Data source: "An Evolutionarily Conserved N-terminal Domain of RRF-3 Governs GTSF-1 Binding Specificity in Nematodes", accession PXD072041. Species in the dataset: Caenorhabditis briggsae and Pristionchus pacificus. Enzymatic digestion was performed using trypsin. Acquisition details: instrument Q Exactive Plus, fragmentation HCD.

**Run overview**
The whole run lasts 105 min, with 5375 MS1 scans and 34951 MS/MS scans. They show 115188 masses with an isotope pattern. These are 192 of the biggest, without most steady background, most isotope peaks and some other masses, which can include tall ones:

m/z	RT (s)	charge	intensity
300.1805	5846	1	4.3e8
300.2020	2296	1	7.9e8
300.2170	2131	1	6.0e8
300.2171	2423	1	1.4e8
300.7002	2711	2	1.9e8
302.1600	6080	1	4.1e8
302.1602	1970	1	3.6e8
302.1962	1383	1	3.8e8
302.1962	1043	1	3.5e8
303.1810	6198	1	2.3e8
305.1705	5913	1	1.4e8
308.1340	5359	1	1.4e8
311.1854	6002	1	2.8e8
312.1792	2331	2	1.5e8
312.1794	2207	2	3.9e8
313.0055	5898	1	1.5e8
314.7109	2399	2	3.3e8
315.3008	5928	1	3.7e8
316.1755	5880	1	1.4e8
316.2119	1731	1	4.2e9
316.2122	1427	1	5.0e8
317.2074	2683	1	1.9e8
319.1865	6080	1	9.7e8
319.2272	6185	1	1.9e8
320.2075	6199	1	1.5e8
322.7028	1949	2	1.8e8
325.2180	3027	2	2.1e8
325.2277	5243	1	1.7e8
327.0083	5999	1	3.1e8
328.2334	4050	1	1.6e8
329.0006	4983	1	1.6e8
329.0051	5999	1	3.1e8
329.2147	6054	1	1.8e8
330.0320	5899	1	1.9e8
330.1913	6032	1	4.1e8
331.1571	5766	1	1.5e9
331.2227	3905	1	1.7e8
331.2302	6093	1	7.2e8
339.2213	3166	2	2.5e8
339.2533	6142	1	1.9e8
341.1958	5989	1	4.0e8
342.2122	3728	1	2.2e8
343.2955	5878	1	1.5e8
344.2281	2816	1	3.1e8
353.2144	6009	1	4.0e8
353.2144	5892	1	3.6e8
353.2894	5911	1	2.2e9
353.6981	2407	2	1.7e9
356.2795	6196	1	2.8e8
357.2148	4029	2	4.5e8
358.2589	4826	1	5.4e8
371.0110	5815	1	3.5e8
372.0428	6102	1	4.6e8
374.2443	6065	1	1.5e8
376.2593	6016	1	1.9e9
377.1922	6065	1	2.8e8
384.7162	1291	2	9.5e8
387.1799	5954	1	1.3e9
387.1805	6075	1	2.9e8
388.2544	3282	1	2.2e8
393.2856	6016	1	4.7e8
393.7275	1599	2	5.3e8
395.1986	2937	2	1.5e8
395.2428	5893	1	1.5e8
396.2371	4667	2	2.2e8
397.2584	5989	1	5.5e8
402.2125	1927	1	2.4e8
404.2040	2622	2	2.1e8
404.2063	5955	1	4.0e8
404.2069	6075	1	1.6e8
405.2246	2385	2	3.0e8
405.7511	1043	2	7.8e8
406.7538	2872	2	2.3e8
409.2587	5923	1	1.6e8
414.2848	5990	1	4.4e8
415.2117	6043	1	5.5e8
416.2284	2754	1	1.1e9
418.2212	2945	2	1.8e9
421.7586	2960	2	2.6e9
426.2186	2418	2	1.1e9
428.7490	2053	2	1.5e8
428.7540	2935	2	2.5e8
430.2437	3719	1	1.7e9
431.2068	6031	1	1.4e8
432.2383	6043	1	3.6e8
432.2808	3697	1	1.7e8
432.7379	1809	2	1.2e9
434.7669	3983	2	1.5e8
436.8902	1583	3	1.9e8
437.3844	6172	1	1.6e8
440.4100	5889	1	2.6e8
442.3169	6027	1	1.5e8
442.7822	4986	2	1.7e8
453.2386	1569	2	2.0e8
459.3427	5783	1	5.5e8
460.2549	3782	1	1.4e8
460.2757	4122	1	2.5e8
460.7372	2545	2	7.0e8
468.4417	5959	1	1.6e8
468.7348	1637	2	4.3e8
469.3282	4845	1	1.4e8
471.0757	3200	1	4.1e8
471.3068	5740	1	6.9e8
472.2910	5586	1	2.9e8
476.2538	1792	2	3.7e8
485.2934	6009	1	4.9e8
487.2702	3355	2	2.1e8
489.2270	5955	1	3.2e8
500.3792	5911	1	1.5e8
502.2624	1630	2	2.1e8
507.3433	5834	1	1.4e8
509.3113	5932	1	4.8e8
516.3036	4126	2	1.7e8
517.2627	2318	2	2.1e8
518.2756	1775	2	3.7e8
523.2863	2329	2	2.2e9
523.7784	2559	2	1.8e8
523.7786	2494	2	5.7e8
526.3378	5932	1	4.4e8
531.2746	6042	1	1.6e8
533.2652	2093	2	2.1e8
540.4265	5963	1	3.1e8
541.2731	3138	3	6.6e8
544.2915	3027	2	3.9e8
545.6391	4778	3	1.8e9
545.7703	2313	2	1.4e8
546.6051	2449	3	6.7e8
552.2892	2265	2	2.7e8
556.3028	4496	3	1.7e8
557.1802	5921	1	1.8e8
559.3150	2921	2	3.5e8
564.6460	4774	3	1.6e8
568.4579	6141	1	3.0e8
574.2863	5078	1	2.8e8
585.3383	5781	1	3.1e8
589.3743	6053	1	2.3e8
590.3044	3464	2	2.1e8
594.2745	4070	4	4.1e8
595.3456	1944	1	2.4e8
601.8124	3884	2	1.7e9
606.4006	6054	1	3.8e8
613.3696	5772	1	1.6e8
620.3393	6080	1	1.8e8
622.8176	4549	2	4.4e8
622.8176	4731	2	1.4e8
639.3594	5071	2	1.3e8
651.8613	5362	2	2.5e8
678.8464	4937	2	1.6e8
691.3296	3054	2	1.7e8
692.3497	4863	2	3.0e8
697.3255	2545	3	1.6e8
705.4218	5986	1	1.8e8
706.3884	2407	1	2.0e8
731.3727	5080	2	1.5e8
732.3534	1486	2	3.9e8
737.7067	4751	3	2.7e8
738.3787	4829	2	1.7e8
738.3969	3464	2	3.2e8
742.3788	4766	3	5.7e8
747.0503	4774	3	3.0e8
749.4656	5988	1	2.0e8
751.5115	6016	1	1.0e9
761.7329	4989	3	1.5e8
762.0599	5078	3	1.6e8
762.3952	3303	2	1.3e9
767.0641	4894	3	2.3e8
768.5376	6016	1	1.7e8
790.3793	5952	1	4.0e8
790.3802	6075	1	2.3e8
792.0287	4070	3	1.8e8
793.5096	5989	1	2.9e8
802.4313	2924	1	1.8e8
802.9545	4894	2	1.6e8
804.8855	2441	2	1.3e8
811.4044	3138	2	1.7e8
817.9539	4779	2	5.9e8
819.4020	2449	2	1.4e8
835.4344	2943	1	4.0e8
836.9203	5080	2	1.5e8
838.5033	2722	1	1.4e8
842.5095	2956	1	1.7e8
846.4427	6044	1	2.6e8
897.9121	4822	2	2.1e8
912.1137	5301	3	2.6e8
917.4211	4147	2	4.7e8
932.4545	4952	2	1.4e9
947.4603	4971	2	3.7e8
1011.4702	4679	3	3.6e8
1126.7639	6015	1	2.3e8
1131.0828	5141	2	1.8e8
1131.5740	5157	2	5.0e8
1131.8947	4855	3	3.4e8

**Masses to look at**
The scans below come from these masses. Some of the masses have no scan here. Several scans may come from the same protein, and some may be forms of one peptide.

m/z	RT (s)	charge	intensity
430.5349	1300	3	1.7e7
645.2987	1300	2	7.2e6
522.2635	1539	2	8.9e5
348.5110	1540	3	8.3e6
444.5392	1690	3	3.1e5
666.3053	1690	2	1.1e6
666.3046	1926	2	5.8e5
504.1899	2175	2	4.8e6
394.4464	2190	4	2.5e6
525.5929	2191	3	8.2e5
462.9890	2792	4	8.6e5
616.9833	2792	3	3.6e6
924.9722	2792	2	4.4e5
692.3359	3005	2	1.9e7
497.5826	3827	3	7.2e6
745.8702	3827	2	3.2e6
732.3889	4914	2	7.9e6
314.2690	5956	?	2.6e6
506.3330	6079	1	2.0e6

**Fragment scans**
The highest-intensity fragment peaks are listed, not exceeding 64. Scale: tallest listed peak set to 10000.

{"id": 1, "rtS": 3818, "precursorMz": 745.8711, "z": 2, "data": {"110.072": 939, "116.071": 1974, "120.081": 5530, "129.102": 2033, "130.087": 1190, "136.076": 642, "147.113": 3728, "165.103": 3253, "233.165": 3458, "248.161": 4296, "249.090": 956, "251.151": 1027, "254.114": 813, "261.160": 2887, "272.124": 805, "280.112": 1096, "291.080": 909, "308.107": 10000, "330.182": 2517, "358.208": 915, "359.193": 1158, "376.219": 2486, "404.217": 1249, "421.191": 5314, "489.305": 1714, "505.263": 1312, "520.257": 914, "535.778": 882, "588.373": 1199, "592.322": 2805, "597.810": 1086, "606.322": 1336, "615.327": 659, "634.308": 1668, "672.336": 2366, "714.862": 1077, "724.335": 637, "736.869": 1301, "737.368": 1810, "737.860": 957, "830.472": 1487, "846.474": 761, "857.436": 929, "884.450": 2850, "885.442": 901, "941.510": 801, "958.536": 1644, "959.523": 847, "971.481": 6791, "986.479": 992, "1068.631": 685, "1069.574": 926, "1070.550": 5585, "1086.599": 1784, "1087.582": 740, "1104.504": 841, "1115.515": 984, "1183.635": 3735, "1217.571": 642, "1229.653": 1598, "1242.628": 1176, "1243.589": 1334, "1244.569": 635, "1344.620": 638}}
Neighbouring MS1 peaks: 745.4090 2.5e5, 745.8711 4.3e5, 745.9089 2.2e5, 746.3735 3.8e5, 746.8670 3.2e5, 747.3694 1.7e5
Fragment annotation: y1 +K = 147.113 | y2 +T = 248.161 | y3 +Q = 376.219 | y4 +E = 505.263 | y5 +E = 634.308 | y7 +HL = 884.450 | y8 +S = 971.481 | y9 +V = 1070.550 | y9^2+ = 535.778 | y10 +I = 1183.635 | y10^2+ = 592.322 | y11^2+ +C(+57.02) = 672.336 | b2 +FC(+57.02) = 308.107 | b3 +I = 421.191 | b4 +V = 520.257 | b7 +SHL = 857.436 | b8 +E = 986.479 | b9 +E = 1115.515 | b10 +Q = 1243.589 | b11 +T = 1344.620 | y1-H2O = 129.102 | y1-NH3 = 130.087 | y3-H2O = 358.208 | y3-NH3 = 359.193 | a2 = 280.112 | precursor-H2O^2+ = 736.869 | int(HL) = 251.151 | imm. H = 110.072 | imm. F = 120.081 | precursor-H2O^2+ 13C = 737.368
Suggested sequence: FC(+57.02)IVSHLEEQTK
Est. probability: 99%

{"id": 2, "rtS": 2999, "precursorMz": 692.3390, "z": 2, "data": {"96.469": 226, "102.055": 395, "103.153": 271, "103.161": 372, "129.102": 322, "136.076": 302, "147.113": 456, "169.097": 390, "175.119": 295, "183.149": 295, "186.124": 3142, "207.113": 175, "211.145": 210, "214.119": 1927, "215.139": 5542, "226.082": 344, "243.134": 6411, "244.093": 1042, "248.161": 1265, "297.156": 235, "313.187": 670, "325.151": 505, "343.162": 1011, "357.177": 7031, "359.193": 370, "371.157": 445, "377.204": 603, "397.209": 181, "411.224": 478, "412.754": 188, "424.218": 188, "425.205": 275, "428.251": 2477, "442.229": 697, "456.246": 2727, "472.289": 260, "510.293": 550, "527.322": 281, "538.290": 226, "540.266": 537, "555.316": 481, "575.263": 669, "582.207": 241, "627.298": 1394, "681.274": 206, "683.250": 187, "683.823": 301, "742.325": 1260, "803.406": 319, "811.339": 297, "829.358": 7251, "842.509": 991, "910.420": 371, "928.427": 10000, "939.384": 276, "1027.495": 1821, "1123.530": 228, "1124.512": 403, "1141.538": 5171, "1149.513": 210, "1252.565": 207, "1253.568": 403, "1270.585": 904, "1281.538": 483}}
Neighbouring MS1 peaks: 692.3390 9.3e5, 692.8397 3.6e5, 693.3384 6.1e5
Fragment annotation: y1 +K = 147.113 | y2 +T = 248.161 | y3 +E = 377.204 | y4 +Y = 540.266 | y5 +S = 627.298 | y6 +D = 742.325 | y7 +S = 829.358 | y8 +V = 928.427 | y9 +V = 1027.495 | y10 +N = 1141.538 | y11 +E = 1270.585 | b2 +IE = 243.134 | b3 +N = 357.177 | b4 +V = 456.246 | b5 +V = 555.316 | y1-H2O = 129.102 | y3-H2O = 359.193 | y8-H2O = 910.420 | y10-H2O = 1123.530 | y10-NH3 = 1124.512 | y11-H2O = 1252.565 | b5-NH3 = 538.290 | a2 = 215.139 | a4 = 428.251 | a5 = 527.322 | precursor-NH3^2+ = 683.823 | int(NV-CO) = 186.124 | int(NV) = 214.119 | int(EN-H2O) = 226.082 | int(EN) = 244.093 | int(NVV) = 313.187 | int(ENV-H2O) = 325.151 | int(ENV) = 343.162 | int(ENVV) = 442.229 | imm. E = 102.055 | imm. Y = 136.076
Suggested sequence: IENVVSDSYETK
Est. probability: 99%

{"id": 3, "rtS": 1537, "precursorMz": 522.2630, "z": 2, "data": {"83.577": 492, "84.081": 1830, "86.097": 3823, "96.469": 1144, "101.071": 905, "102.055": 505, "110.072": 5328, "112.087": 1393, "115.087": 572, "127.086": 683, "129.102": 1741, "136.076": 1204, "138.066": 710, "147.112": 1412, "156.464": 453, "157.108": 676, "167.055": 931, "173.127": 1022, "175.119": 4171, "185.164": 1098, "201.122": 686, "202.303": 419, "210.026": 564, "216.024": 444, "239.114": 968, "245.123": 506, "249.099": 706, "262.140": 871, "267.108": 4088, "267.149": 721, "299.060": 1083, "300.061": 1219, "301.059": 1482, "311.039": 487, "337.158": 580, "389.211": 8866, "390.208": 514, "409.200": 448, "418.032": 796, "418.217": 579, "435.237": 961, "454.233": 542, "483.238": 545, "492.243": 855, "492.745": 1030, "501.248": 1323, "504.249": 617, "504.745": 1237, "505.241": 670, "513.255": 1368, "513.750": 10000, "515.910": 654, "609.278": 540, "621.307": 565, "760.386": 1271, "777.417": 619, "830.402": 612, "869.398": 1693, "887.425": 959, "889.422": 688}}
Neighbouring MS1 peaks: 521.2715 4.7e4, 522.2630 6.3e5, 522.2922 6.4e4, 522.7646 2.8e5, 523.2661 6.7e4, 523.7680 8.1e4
Fragment annotation: -
Suggested sequence: unknown

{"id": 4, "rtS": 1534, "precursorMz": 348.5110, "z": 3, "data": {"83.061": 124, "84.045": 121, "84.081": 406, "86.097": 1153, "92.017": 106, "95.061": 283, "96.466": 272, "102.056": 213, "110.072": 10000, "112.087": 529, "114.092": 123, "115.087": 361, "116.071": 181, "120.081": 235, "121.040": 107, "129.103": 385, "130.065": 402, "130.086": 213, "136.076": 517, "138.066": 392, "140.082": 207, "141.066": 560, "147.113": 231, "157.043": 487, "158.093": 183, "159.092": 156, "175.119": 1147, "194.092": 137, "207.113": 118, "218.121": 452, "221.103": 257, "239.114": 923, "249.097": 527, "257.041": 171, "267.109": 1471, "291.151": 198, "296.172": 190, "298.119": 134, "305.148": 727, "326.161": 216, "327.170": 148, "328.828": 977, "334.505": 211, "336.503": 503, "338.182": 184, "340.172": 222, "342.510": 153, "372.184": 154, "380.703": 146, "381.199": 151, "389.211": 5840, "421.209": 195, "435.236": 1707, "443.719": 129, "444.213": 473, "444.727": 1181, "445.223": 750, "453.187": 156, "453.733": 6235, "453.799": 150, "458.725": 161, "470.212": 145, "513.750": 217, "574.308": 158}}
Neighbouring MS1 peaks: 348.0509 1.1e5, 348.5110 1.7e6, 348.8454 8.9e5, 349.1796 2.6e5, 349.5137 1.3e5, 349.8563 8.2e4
Fragment annotation: y1 +R = 175.119 | y2 +Y = 338.182 | y3 +P = 435.236 | y3^2+ = 218.121 | y4^2+ +R = 296.172 | y5^2+ +W = 389.211 | y6^2+ +E = 453.733 | b2 +HE = 267.109 | b3 +W = 453.187 | b4^2+ +R = 305.148 | y1-NH3 = 158.093 | y4-NH3 = 574.308 | y5-NH3^2+ = 380.703 | y6-H2O^2+ = 444.727 | y6-NH3^2+ = 445.223 | b2-H2O = 249.097 | a2 = 239.114 | precursor-H2O^3+ = 342.510 | imm. E-H2O = 84.045 | imm. E = 102.056 | imm. H = 110.072 | imm. R-NH3 = 112.087 | imm. Y = 136.076 | imm. W = 159.092
Suggested sequence: HEWRPYR
Est. probability: 99%

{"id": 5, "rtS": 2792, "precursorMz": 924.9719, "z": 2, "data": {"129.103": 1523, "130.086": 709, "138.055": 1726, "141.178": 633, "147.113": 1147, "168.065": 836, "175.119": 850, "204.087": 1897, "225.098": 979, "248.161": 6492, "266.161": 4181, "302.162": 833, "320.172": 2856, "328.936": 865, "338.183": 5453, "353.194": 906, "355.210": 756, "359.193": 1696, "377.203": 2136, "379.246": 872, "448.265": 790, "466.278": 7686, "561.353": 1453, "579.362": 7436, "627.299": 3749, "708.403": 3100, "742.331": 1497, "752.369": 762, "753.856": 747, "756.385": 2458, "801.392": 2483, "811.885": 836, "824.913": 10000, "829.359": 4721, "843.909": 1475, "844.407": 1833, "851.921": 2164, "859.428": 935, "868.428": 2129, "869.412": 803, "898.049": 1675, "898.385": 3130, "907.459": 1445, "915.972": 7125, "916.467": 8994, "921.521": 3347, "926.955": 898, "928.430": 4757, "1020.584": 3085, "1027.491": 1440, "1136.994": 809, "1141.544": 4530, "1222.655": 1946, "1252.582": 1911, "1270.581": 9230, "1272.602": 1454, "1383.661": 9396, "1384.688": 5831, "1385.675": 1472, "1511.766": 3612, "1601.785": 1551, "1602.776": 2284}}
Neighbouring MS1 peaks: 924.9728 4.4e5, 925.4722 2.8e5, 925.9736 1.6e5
Compared with scan 2, this peptide measures about 465.27 Da heavier. Recurring here: that scan's y3, y5, y6, y7, y8, y9, y10 and y11. Moved by the same mass: that scan's b2 to 708.403 (b6 here), b4 to 921.521 (b8 here), b5 to 1020.584 (b9 here).
Fragment annotation: y1 +K = 147.113 | y2 +T = 248.161 | y3 +E = 377.203 | y5 +SY = 627.299 | y6 +D = 742.331 | y7 +S = 829.359 | y8 +V = 928.430 | y9 +V = 1027.491 | y10 +N = 1141.544 | y11 +E = 1270.581 | y12 +I = 1383.661 | y13 +K = 1511.766 | y13^2+ = 756.385 | y14^2+ +H = 824.913 | y15^2+ +S = 868.428 | b3 +LSH = 338.183 | b4 +K = 466.278 | b5 +I = 579.362 | b6 +E = 708.403 | b8 +NV = 921.521 | b9 +V = 1020.584 | b11 +SD = 1222.655 | b14 +SYE = 1601.785 | b14^2+ = 801.392 | b15^2+ +T = 851.921 | y1-H2O = 129.103 | y1-NH3 = 130.086 | y3-H2O = 359.193 | y11-H2O = 1252.582 | y15-H2O^2+ = 859.428 | b3-H2O = 320.172 | b4-H2O = 448.265 | b5-H2O = 561.353 | precursor-H2O^2+ = 915.972 | precursor-NH3^2+ = 916.467 | int(SH) = 225.098 | int(HK) = 266.161 | int(SHK) = 353.194 | int(HKI) = 379.246 | b14 13C = 1602.776
Suggested sequence: LSHKIENVVSDSYETK
Est. probability: 99%

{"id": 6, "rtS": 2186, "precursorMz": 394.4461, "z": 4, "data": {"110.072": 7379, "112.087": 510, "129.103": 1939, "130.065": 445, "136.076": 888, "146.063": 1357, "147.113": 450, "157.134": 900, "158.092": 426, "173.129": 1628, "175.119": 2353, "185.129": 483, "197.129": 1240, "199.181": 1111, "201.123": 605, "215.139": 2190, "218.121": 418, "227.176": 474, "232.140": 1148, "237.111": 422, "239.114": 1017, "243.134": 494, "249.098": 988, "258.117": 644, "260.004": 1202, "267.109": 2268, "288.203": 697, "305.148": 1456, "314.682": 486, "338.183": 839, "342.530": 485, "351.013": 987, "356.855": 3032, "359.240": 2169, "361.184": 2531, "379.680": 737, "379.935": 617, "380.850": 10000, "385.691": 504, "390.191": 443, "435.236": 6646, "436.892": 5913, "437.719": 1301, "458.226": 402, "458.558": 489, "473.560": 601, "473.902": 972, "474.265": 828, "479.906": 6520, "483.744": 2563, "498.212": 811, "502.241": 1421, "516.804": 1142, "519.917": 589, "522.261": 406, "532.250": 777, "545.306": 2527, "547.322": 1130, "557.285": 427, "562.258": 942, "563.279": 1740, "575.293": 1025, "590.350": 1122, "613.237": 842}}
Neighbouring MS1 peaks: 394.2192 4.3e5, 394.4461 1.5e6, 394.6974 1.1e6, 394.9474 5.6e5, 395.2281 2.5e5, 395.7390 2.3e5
Against scan 4, this peptide measures about 531.24 Da heavier. Recurring here: that scan's b2, b4^2+, y1, y2, y3 and y3^2+.
Fragment annotation: y1 +R = 175.119 | y2 +Y = 338.183 | y3 +P = 435.236 | y3^2+ = 218.121 | y7^2+ = 483.744 | y9^3+ +WR = 436.892 | y10^3+ +E = 479.906 | b2 +HE = 267.109 | b4^2+ +WR = 305.148 | b8^3+ = 380.850 | y1-NH3 = 158.092 | y4-H2O = 532.250 | b2-H2O = 249.098 | b8-NH3^2+ = 562.258 | a2 = 239.114 | precursor-NH3^4+ = 390.191 | imm. H = 110.072 | imm. R-NH3 = 112.087 | imm. Y = 136.076
Suggested sequence: HEWRPYRDPYR
Est. probability: 90%

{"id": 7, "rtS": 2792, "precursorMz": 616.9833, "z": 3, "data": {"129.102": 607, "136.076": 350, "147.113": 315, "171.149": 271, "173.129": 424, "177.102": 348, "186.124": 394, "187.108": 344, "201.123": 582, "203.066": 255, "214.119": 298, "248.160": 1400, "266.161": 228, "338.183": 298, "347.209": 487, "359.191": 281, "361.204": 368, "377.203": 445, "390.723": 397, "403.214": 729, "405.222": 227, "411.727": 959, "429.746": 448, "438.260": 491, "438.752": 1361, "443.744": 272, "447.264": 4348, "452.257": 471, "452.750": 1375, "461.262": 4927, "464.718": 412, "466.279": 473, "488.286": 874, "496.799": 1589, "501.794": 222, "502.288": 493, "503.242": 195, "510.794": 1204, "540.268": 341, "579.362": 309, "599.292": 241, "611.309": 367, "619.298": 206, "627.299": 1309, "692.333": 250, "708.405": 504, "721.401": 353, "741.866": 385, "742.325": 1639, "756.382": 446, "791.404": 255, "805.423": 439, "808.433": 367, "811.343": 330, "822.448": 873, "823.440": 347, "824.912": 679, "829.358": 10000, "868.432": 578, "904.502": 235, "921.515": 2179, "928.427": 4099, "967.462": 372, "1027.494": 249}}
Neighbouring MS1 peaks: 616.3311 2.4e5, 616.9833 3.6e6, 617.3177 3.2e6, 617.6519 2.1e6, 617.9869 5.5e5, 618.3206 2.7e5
The same neutral mass as scan 5, at another charge and at about the same time. Recurring here: scan 5's y5, y6, y7, y8, y9, y13^2+, y14^2+ and y15^2+.
Fragment annotation: y1 +K = 147.113 | y2 +T = 248.160 | y3 +E = 377.203 | y4 +Y = 540.268 | y5 +S = 627.299 | y6 +D = 742.325 | y7 +S = 829.358 | y8 +V = 928.427 | y8^2+ = 464.718 | y9 +V = 1027.494 | y12^2+ +IEN = 692.333 | y13^2+ +K = 756.382 | y14^2+ +H = 824.912 | y15^2+ +S = 868.432 | b2 +LS = 201.123 | b3 +H = 338.183 | b4 +K = 466.279 | b5 +I = 579.362 | b6 +E = 708.405 | b7 +N = 822.448 | b7^2+ = 411.727 | b8 +V = 921.515 | b8^2+ = 461.262 | b9^2+ +V = 510.794 | y1-H2O = 129.102 | y3-H2O = 359.191 | y7-H2O = 811.343 | b7-NH3 = 805.423 | b7-NH3^2+ = 403.214 | b8-H2O^2+ = 452.257 | b8-NH3^2+ = 452.750 | b9-H2O^2+ = 501.794 | a2 = 173.129 | precursor-NH3^3+ = 611.309 | int(NV-CO) = 186.124 | int(VS) = 187.108 | int(SD) = 203.066 | int(NV) = 214.119 | int(HK) = 266.161 | imm. Y = 136.076
Suggested sequence: LSHKIENVVSDSYETK
Est. probability: 99%

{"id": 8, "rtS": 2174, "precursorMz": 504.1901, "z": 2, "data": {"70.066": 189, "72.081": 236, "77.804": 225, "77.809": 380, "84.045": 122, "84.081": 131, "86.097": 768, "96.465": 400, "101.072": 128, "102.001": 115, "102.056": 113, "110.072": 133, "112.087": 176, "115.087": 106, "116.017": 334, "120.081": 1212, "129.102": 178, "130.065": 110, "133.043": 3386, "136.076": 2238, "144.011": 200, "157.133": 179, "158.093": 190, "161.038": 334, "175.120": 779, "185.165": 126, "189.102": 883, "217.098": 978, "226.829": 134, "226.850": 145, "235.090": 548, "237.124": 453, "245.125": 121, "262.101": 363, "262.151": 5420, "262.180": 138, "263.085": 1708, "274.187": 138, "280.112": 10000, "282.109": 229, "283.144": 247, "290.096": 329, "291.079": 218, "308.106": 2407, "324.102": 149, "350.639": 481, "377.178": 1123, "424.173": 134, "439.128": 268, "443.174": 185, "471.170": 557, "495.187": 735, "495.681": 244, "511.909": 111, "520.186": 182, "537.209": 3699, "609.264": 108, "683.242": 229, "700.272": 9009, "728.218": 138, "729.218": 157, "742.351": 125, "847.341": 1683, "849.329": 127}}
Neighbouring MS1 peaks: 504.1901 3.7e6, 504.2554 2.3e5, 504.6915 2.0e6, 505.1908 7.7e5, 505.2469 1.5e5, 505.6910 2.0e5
Fragment annotation: y1 +R = 175.120 | y2 +S = 262.151 | y3 +D = 377.178 | y4 +C(+57.02) = 537.209 | y5 +Y = 700.272 | y5^2+ = 350.639 | y6 +F = 847.341 | y6^2+ = 424.173 | b2 +C(+57.02)F = 308.106 | b3 +Y = 471.170 | y1-NH3 = 158.093 | y2-NH3 = 245.125 | y4-NH3 = 520.186 | y5-NH3 = 683.242 | b2-H2O = 290.096 | b5-H2O = 728.218 | a1 = 133.043 | a2 = 280.112 | a3 = 443.174 | precursor-H2O^2+ = 495.187 | precursor-NH3^2+ = 495.681 | int(YC(+57.02)) = 324.102 | int(YC(+57.02)D) = 439.128 | imm. R-NH3 = 112.087 | imm. F = 120.081 | imm. Y = 136.076
Suggested sequence: C(+57.02)FYC(+57.02)DSR
Est. probability: 99%

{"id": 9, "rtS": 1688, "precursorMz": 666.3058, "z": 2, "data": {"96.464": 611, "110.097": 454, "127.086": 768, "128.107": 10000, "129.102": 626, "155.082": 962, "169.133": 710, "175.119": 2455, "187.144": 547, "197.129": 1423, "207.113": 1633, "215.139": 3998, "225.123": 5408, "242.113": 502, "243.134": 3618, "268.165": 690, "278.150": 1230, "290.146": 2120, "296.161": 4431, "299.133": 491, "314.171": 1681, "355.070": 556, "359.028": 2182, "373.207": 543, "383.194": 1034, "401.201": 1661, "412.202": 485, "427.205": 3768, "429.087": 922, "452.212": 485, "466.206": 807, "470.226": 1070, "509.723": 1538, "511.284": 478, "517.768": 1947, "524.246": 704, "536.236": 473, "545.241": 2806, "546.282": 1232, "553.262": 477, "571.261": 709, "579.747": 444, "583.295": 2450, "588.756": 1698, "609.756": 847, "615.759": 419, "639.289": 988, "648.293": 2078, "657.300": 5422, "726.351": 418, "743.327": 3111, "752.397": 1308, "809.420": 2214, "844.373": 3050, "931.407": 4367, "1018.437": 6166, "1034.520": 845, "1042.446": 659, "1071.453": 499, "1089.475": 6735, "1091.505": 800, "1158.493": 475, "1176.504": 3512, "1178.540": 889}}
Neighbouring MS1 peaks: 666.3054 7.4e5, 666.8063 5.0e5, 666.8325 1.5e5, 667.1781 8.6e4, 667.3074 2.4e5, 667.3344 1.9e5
Fragment annotation: y1 +R = 175.119 | y2 +D = 290.146 | y3 +H = 427.205 | y5 +GV = 583.295 | y6 +C(+57.02) = 743.327 | y7 +T = 844.373 | y8 +S = 931.407 | y8^2+ = 466.206 | y9 +S = 1018.437 | y9^2+ = 509.723 | y10 +A = 1089.475 | y10^2+ = 545.241 | y11 +S = 1176.504 | y11^2+ = 588.756 | b2 +(+42.01)-LS = 243.134 | b3 +A = 314.171 | b4 +S = 401.201 | y10-H2O^2+ = 536.236 | y11-H2O = 1158.493 | y11-H2O^2+ = 579.747 | b2-H2O = 225.123 | b3-H2O = 296.161 | b4-H2O = 383.194 | b5-H2O = 470.226 | a1 = 128.107 | a2 = 215.139 | a4 = 373.207 | precursor-H2O^2+ = 657.300
Suggested sequence: (+42.01)-LSASSTC(+57.02)GVHDR
Est. probability: 85%

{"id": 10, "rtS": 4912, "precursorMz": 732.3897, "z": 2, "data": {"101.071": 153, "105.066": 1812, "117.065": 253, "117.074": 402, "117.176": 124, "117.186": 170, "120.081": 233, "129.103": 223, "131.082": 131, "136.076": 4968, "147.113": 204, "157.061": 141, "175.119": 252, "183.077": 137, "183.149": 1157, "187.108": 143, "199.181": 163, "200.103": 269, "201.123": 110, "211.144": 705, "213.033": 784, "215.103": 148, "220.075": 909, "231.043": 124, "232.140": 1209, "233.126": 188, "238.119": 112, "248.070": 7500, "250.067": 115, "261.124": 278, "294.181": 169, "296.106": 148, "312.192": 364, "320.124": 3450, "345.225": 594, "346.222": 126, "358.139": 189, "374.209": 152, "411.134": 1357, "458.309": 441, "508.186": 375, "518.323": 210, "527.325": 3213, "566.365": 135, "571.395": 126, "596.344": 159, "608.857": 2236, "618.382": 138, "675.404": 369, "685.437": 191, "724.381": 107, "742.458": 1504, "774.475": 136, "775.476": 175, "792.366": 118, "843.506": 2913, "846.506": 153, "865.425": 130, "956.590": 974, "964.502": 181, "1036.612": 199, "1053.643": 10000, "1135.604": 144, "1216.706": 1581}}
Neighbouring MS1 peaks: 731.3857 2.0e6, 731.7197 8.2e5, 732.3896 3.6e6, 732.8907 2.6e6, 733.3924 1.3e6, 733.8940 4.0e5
Fragment annotation: y1 +R = 175.119 | y2 +G = 232.140 | y3 +I = 345.225 | y4 +L = 458.309 | y5 +L = 571.395 | y6 +N = 685.437 | y7 +G = 742.458 | y8 +T = 843.506 | y9 +I = 956.590 | y10 +P = 1053.643 | y10^2+ = 527.325 | y11 +Y = 1216.706 | y11^2+ = 608.857 | b2 +SC(+57.02) = 248.070 | b3 +Y = 411.134 | b4 +P = 508.186 | y10-NH3 = 1036.612 | y10-H2O^2+ = 518.323 | a2 = 220.075 | int(PI-CO) = 183.149 | int(PI) = 211.144 | int(YP) = 261.124 | int(PIT-H2O) = 294.181 | int(PIT) = 312.192 | int(YPI) = 374.209 | int(PITGNL) = 596.344 | imm. Y = 136.076
Suggested sequence: SC(+57.02)YPITGNLLIGR
Est. probability: 99%

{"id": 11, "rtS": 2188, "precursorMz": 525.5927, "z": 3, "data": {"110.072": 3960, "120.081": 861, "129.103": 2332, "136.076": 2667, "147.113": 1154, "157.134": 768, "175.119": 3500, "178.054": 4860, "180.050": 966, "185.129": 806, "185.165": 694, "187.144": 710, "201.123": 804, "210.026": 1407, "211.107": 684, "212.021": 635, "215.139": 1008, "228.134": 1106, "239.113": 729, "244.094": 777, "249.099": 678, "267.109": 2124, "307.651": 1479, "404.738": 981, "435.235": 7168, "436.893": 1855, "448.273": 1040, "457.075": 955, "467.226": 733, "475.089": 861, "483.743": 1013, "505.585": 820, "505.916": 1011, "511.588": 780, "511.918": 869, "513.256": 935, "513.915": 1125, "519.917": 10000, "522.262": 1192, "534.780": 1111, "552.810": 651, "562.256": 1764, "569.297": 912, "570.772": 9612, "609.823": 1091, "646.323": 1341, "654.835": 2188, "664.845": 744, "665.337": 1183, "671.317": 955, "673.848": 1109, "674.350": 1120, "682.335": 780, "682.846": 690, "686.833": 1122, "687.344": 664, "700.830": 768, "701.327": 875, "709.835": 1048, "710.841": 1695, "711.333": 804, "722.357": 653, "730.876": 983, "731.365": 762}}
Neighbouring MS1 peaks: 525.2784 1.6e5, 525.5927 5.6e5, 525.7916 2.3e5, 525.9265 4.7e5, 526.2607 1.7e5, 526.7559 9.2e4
Same neutral mass as scan 6, in a different charge state and at about the same time. Shared peaks include scan 6's b2, y1, y3, y7^2+ and y9^3+.
Fragment annotation: y1 +R = 175.119 | y3 +PY = 435.235 | y7^2+ = 483.743 | y9^2+ +WR = 654.835 | y9^3+ = 436.893 | b2 +HE = 267.109 | b7^2+ = 513.256 | b8^2+ +D = 570.772 | b10^2+ +PY = 700.830 | y9-NH3^2+ = 646.323 | y10-NH3^2+ = 710.841 | b2-H2O = 249.099 | b8-NH3^2+ = 562.256 | a2 = 239.113 | precursor-NH3^3+ = 519.917 | imm. H = 110.072 | imm. Y = 136.076 | b10^2+ 13C = 701.327
Suggested sequence: HEWRPYRDPYR
Est. probability: 65%

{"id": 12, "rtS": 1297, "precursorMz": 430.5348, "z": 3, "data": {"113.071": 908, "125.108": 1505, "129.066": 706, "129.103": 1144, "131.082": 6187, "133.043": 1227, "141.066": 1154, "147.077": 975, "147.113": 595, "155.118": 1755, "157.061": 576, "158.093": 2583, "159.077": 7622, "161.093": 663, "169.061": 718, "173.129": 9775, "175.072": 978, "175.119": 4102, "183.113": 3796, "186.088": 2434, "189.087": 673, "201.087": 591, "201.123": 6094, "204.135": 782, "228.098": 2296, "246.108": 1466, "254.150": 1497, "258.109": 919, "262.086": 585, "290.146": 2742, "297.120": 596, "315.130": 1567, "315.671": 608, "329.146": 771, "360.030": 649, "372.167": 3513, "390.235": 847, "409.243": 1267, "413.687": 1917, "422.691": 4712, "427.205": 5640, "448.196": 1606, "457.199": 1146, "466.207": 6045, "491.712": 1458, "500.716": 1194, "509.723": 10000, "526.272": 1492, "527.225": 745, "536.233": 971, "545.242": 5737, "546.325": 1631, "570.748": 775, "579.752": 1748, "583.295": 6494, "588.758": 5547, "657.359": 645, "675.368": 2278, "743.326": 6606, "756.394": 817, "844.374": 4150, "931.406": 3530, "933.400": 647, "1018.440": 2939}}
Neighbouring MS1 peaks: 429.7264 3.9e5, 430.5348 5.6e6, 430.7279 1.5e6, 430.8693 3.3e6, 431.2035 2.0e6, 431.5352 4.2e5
Relative to scan 9, this peptide measures about 42.01 Da lighter. The peaks in common include that scan's y6, y7, y8, y8^2+, y9, y9^2+, y10^2+ and y11^2+. Moved by the same mass: scan 9's b2 to 201.123.
Fragment annotation: y1 +R = 175.119 | y2 +D = 290.146 | y3 +H = 427.205 | y4 +V = 526.272 | y5 +G = 583.295 | y6 +C(+57.02) = 743.326 | y6^2+ = 372.167 | y7 +T = 844.374 | y7^2+ = 422.691 | y8 +S = 931.406 | y8^2+ = 466.207 | y9 +S = 1018.440 | y9^2+ = 509.723 | y10^2+ +A = 545.242 | y11^2+ +S = 588.758 | b2 +LS = 201.123 | y1-NH3 = 158.093 | y7-H2O^2+ = 413.687 | y8-H2O^2+ = 457.199 | y9-H2O^2+ = 500.716 | y10-H2O^2+ = 536.233 | y11-H2O^2+ = 579.752 | b2-H2O = 183.113 | b3-H2O = 254.150 | a2 = 173.129 | int(SA-CO) = 131.082 | int(SA-H2O) = 141.066 | int(SS-CO) = 147.077 | int(SS-H2O) = 157.061 | int(SA) = 159.077 | int(ST-CO) = 161.093 | int(SS) = 175.072 | int(ST) = 189.087 | int(SAS-H2O) = 228.098 | int(SAS) = 246.108 | int(TC(+57.02)) = 262.086 | imm. C(cam) = 133.043
Suggested sequence: LSASSTC(+57.02)GVHDR
Est. probability: 99%
Probably mixed in: NAEGVSVGK/2 at m/z 430.73, with y1 = 147.113 | b2 = 186.088 | y2 = 204.135 | b3 = 315.130 | y4 = 390.235 | y6 = 546.325 | y7 = 675.368

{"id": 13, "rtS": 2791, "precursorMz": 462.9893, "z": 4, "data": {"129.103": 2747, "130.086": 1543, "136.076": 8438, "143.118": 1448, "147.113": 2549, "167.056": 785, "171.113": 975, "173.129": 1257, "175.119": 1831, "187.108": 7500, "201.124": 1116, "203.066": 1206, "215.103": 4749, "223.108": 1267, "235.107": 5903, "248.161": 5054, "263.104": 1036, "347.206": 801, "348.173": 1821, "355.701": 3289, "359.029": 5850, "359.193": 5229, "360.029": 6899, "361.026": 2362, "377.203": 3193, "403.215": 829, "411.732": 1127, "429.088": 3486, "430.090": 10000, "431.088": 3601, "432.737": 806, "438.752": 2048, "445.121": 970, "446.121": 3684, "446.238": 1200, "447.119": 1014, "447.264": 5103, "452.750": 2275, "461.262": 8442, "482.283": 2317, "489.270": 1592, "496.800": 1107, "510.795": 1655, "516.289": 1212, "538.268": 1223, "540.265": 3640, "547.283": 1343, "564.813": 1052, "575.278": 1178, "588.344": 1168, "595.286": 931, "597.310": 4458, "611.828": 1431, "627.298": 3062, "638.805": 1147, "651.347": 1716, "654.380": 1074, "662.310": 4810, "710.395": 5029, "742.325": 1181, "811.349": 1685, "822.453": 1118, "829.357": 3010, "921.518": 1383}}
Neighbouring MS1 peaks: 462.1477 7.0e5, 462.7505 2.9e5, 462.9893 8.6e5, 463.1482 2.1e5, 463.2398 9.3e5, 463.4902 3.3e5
The same neutral mass as scan 7, in a different charge state and at about the same time. Shared peaks include that scan's b9^2+, y1, y2, y3, y4, y5, y6 and y7.
Fragment annotation: y1 +K = 147.113 | y2 +T = 248.161 | y3 +E = 377.203 | y4 +Y = 540.265 | y5 +S = 627.298 | y6 +D = 742.325 | y7 +S = 829.357 | b2 +LS = 201.124 | b7 = 822.453 | b7^2+ = 411.732 | b8 +V = 921.518 | b8^2+ = 461.262 | b9^2+ +V = 510.795 | b11^2+ +SD = 611.828 | y1-H2O = 129.103 | y1-NH3 = 130.086 | y3-H2O = 359.193 | y7-H2O = 811.349 | b7-NH3^2+ = 403.215 | b8-NH3^2+ = 452.750 | a2 = 173.129 | imm. Y = 136.076
Suggested sequence: LSHKIENVVSDSYETK
Est. probability: 99%

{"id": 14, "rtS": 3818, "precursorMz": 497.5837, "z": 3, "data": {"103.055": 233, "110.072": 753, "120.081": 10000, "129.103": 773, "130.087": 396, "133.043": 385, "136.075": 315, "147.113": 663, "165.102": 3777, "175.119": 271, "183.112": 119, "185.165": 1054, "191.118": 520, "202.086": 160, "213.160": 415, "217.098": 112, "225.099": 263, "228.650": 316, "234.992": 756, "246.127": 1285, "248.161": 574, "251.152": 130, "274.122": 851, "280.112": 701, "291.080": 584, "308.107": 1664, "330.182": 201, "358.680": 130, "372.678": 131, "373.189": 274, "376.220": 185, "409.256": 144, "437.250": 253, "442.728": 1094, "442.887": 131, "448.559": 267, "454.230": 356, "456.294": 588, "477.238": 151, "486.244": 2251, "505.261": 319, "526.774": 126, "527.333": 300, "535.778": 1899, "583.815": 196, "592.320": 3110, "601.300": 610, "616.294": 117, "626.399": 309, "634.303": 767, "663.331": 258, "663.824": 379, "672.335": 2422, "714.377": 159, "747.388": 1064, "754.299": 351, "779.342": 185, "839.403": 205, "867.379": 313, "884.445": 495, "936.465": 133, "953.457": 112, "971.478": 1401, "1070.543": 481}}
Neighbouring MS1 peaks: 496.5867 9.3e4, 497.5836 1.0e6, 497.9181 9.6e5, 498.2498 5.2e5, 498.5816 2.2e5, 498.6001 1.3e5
Same neutral mass as scan 1, in a different charge state and at about the same time. The peaks in common include that scan's y4, y5, y7, y8, y9, y9^2+, y10^2+ and y11^2+.
Fragment annotation: y1 +K = 147.113 | y2 +T = 248.161 | y3 +Q = 376.220 | y4 +E = 505.261 | y5 +E = 634.303 | y6 +L = 747.388 | y7 +H = 884.445 | y7^2+ = 442.728 | y8 +S = 971.478 | y8^2+ = 486.244 | y9 +V = 1070.543 | y9^2+ = 535.778 | y10^2+ +I = 592.320 | y11^2+ +C(+57.02) = 672.335 | y11^3+ = 448.559 | b2 +FC(+57.02) = 308.107 | b6^2+ = 372.678 | y1-H2O = 129.103 | y1-NH3 = 130.087 | y5-H2O = 616.294 | y8-H2O^2+ = 477.238 | y9-H2O^2+ = 526.774 | y11-H2O^2+ = 663.331 | a2 = 280.112 | int(IV-CO) = 185.165 | int(IV) = 213.160 | int(SH) = 225.099 | int(C(+57.02)I-CO) = 246.127 | int(HL) = 251.152 | int(C(+57.02)I) = 274.122 | int(C(+57.02)IV) = 373.189 | int(IVSH) = 437.250 | imm. H = 110.072 | imm. F = 120.081 | imm. C(cam) = 133.043
Suggested sequence: FC(+57.02)IVSHLEEQTK
Est. probability: 99%

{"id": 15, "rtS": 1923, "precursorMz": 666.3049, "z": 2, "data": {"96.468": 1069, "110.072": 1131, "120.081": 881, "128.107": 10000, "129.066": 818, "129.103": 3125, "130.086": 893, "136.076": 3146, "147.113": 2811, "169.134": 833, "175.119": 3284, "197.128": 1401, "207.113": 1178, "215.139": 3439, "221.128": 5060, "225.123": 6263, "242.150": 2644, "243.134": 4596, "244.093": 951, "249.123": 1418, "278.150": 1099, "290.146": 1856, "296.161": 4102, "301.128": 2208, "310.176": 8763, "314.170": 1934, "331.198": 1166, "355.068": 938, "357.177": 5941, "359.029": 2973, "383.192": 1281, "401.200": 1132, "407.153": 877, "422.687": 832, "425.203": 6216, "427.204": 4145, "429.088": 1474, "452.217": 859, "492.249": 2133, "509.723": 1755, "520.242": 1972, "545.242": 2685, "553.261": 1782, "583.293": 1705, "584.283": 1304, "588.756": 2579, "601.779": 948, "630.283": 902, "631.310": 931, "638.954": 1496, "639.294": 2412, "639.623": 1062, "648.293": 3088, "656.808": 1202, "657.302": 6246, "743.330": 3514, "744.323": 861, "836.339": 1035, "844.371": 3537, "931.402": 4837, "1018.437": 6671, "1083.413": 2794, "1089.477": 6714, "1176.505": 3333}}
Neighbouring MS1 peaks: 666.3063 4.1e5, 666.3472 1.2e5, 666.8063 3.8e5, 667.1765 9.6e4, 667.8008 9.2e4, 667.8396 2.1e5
Same precursor as scan 9, but 4 min later. The peaks in common include scan 9's y7, y8, y9, y9^2+, y10, y10^2+, y11 and y11^2+.
Fragment annotation: y1 +R = 175.119 | y2 +D = 290.146 | y3 +H = 427.204 | y5 +GV = 583.293 | y6 +C(+57.02) = 743.330 | y7 +T = 844.371 | y7^2+ = 422.687 | y8 +S = 931.402 | y9 +S = 1018.437 | y9^2+ = 509.723 | y10 +A = 1089.477 | y10^2+ = 545.242 | y11 +S = 1176.505 | y11^2+ = 588.756 | b2 +(+42.01)-LS = 243.134 | b3 +A = 314.170 | b4 +S = 401.200 | b2-H2O = 225.123 | b3-H2O = 296.161 | b4-H2O = 383.192 | a1 = 128.107 | a2 = 215.139 | precursor-H2O^2+ = 657.302 | imm. H = 110.072
Suggested sequence: (+42.01)-LSASSTC(+57.02)GVHDR
Est. probability: 85%

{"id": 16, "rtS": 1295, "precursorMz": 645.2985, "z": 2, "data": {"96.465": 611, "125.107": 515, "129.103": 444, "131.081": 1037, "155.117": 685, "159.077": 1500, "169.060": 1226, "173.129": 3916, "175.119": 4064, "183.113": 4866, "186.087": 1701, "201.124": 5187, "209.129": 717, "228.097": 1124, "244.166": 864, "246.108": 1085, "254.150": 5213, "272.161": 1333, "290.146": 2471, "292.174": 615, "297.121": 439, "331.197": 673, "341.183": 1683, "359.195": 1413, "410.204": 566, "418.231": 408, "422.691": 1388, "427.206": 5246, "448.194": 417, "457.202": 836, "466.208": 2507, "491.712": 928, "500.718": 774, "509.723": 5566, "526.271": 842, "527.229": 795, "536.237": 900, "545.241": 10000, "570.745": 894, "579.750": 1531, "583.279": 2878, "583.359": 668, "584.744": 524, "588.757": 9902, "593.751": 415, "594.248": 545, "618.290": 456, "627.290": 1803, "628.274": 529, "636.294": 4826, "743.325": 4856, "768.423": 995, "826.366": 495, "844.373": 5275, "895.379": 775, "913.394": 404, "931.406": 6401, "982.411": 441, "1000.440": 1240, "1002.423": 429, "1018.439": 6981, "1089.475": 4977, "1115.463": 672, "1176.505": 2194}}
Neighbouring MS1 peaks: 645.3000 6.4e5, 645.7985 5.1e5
Same neutral mass as scan 12, in a different charge state and at about the same time. Recurring here: that scan's y7, y7^2+, y8, y8^2+, y9, y9^2+, y10^2+ and y11^2+.
Fragment annotation: y1 +R = 175.119 | y2 +D = 290.146 | y3 +H = 427.206 | y4 +V = 526.271 | y6 +C(+57.02)G = 743.325 | y7 +T = 844.373 | y7^2+ = 422.691 | y8 +S = 931.406 | y8^2+ = 466.208 | y9 +S = 1018.439 | y9^2+ = 509.723 | y10 +A = 1089.475 | y10^2+ = 545.241 | y11 +S = 1176.505 | y11^2+ = 588.757 | b2 +LS = 201.124 | b3 +A = 272.161 | b4 +S = 359.195 | y7-H2O = 826.366 | y8-H2O = 913.394 | y8-H2O^2+ = 457.202 | y9-H2O^2+ = 500.718 | y10-H2O^2+ = 536.237 | y11-H2O^2+ = 579.750 | b2-H2O = 183.113 | b3-H2O = 254.150 | b4-H2O = 341.183 | a2 = 173.129 | a3 = 244.166 | a4 = 331.197 | precursor-H2O^2+ = 636.294 | int(SA-CO) = 131.081 | int(SA) = 159.077 | int(SAS-H2O) = 228.097 | int(SAS) = 246.108
Suggested sequence: LSASSTC(+57.02)GVHDR
Est. probability: 99%

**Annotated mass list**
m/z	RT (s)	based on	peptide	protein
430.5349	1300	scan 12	LSASSTC(+57.02)GVHDR	Lam-1 (A0A2A6CB13)
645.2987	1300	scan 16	LSASSTC(+57.02)GVHDR	Lam-1 (A0A2A6CB13)
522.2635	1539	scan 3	not assigned	-
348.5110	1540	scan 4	HEWRPYR	Lam-1 (A0A2A6CB13)
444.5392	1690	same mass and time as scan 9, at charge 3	(+42.01)-LSASSTC(+57.02)GVHDR	Lam-1 (A0A2A6CB13)
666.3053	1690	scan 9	(+42.01)-LSASSTC(+57.02)GVHDR	Lam-1 (A0A2A6CB13)
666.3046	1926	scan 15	(+42.01)-LSASSTC(+57.02)GVHDR	Lam-1 (A0A2A6CB13)
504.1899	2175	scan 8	C(+57.02)FYC(+57.02)DSR	Lam-1 (A0A2A6CB13)
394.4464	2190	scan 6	HEWRPYRDPYR	Lam-1 (A0A2A6CB13)
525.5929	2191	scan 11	HEWRPYRDPYR (uncertain)	Lam-1 (A0A2A6CB13), if the peptide is right
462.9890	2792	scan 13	LSHKIENVVSDSYETK	Lam-1 (A0A2A6CB13)
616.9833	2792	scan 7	LSHKIENVVSDSYETK	Lam-1 (A0A2A6CB13)
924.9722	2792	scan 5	LSHKIENVVSDSYETK	Lam-1 (A0A2A6CB13)
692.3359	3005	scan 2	IENVVSDSYETK	Lam-1 (A0A2A6CB13)
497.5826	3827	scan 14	FC(+57.02)IVSHLEEQTK	Lam-1 (A0A2A6CB13)
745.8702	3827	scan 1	FC(+57.02)IVSHLEEQTK	Lam-1 (A0A2A6CB13)
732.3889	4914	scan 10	SC(+57.02)YPITGNLLIGR	Lam-1 (A0A2A6CB13)
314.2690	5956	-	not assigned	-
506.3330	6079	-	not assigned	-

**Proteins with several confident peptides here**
- Scans 1, 2, 4, 5, 6, 7, 8, 9, 10, 12, 13, 14, 15 and 16: 8 peptides of Lam-1 (WBGene00098403, A0A2A6CB13, Pristionchus pacificus). These scans cover residues 28-40, 44-55 and 58-103 of its 2054 residues. Scan 11 may belong here too.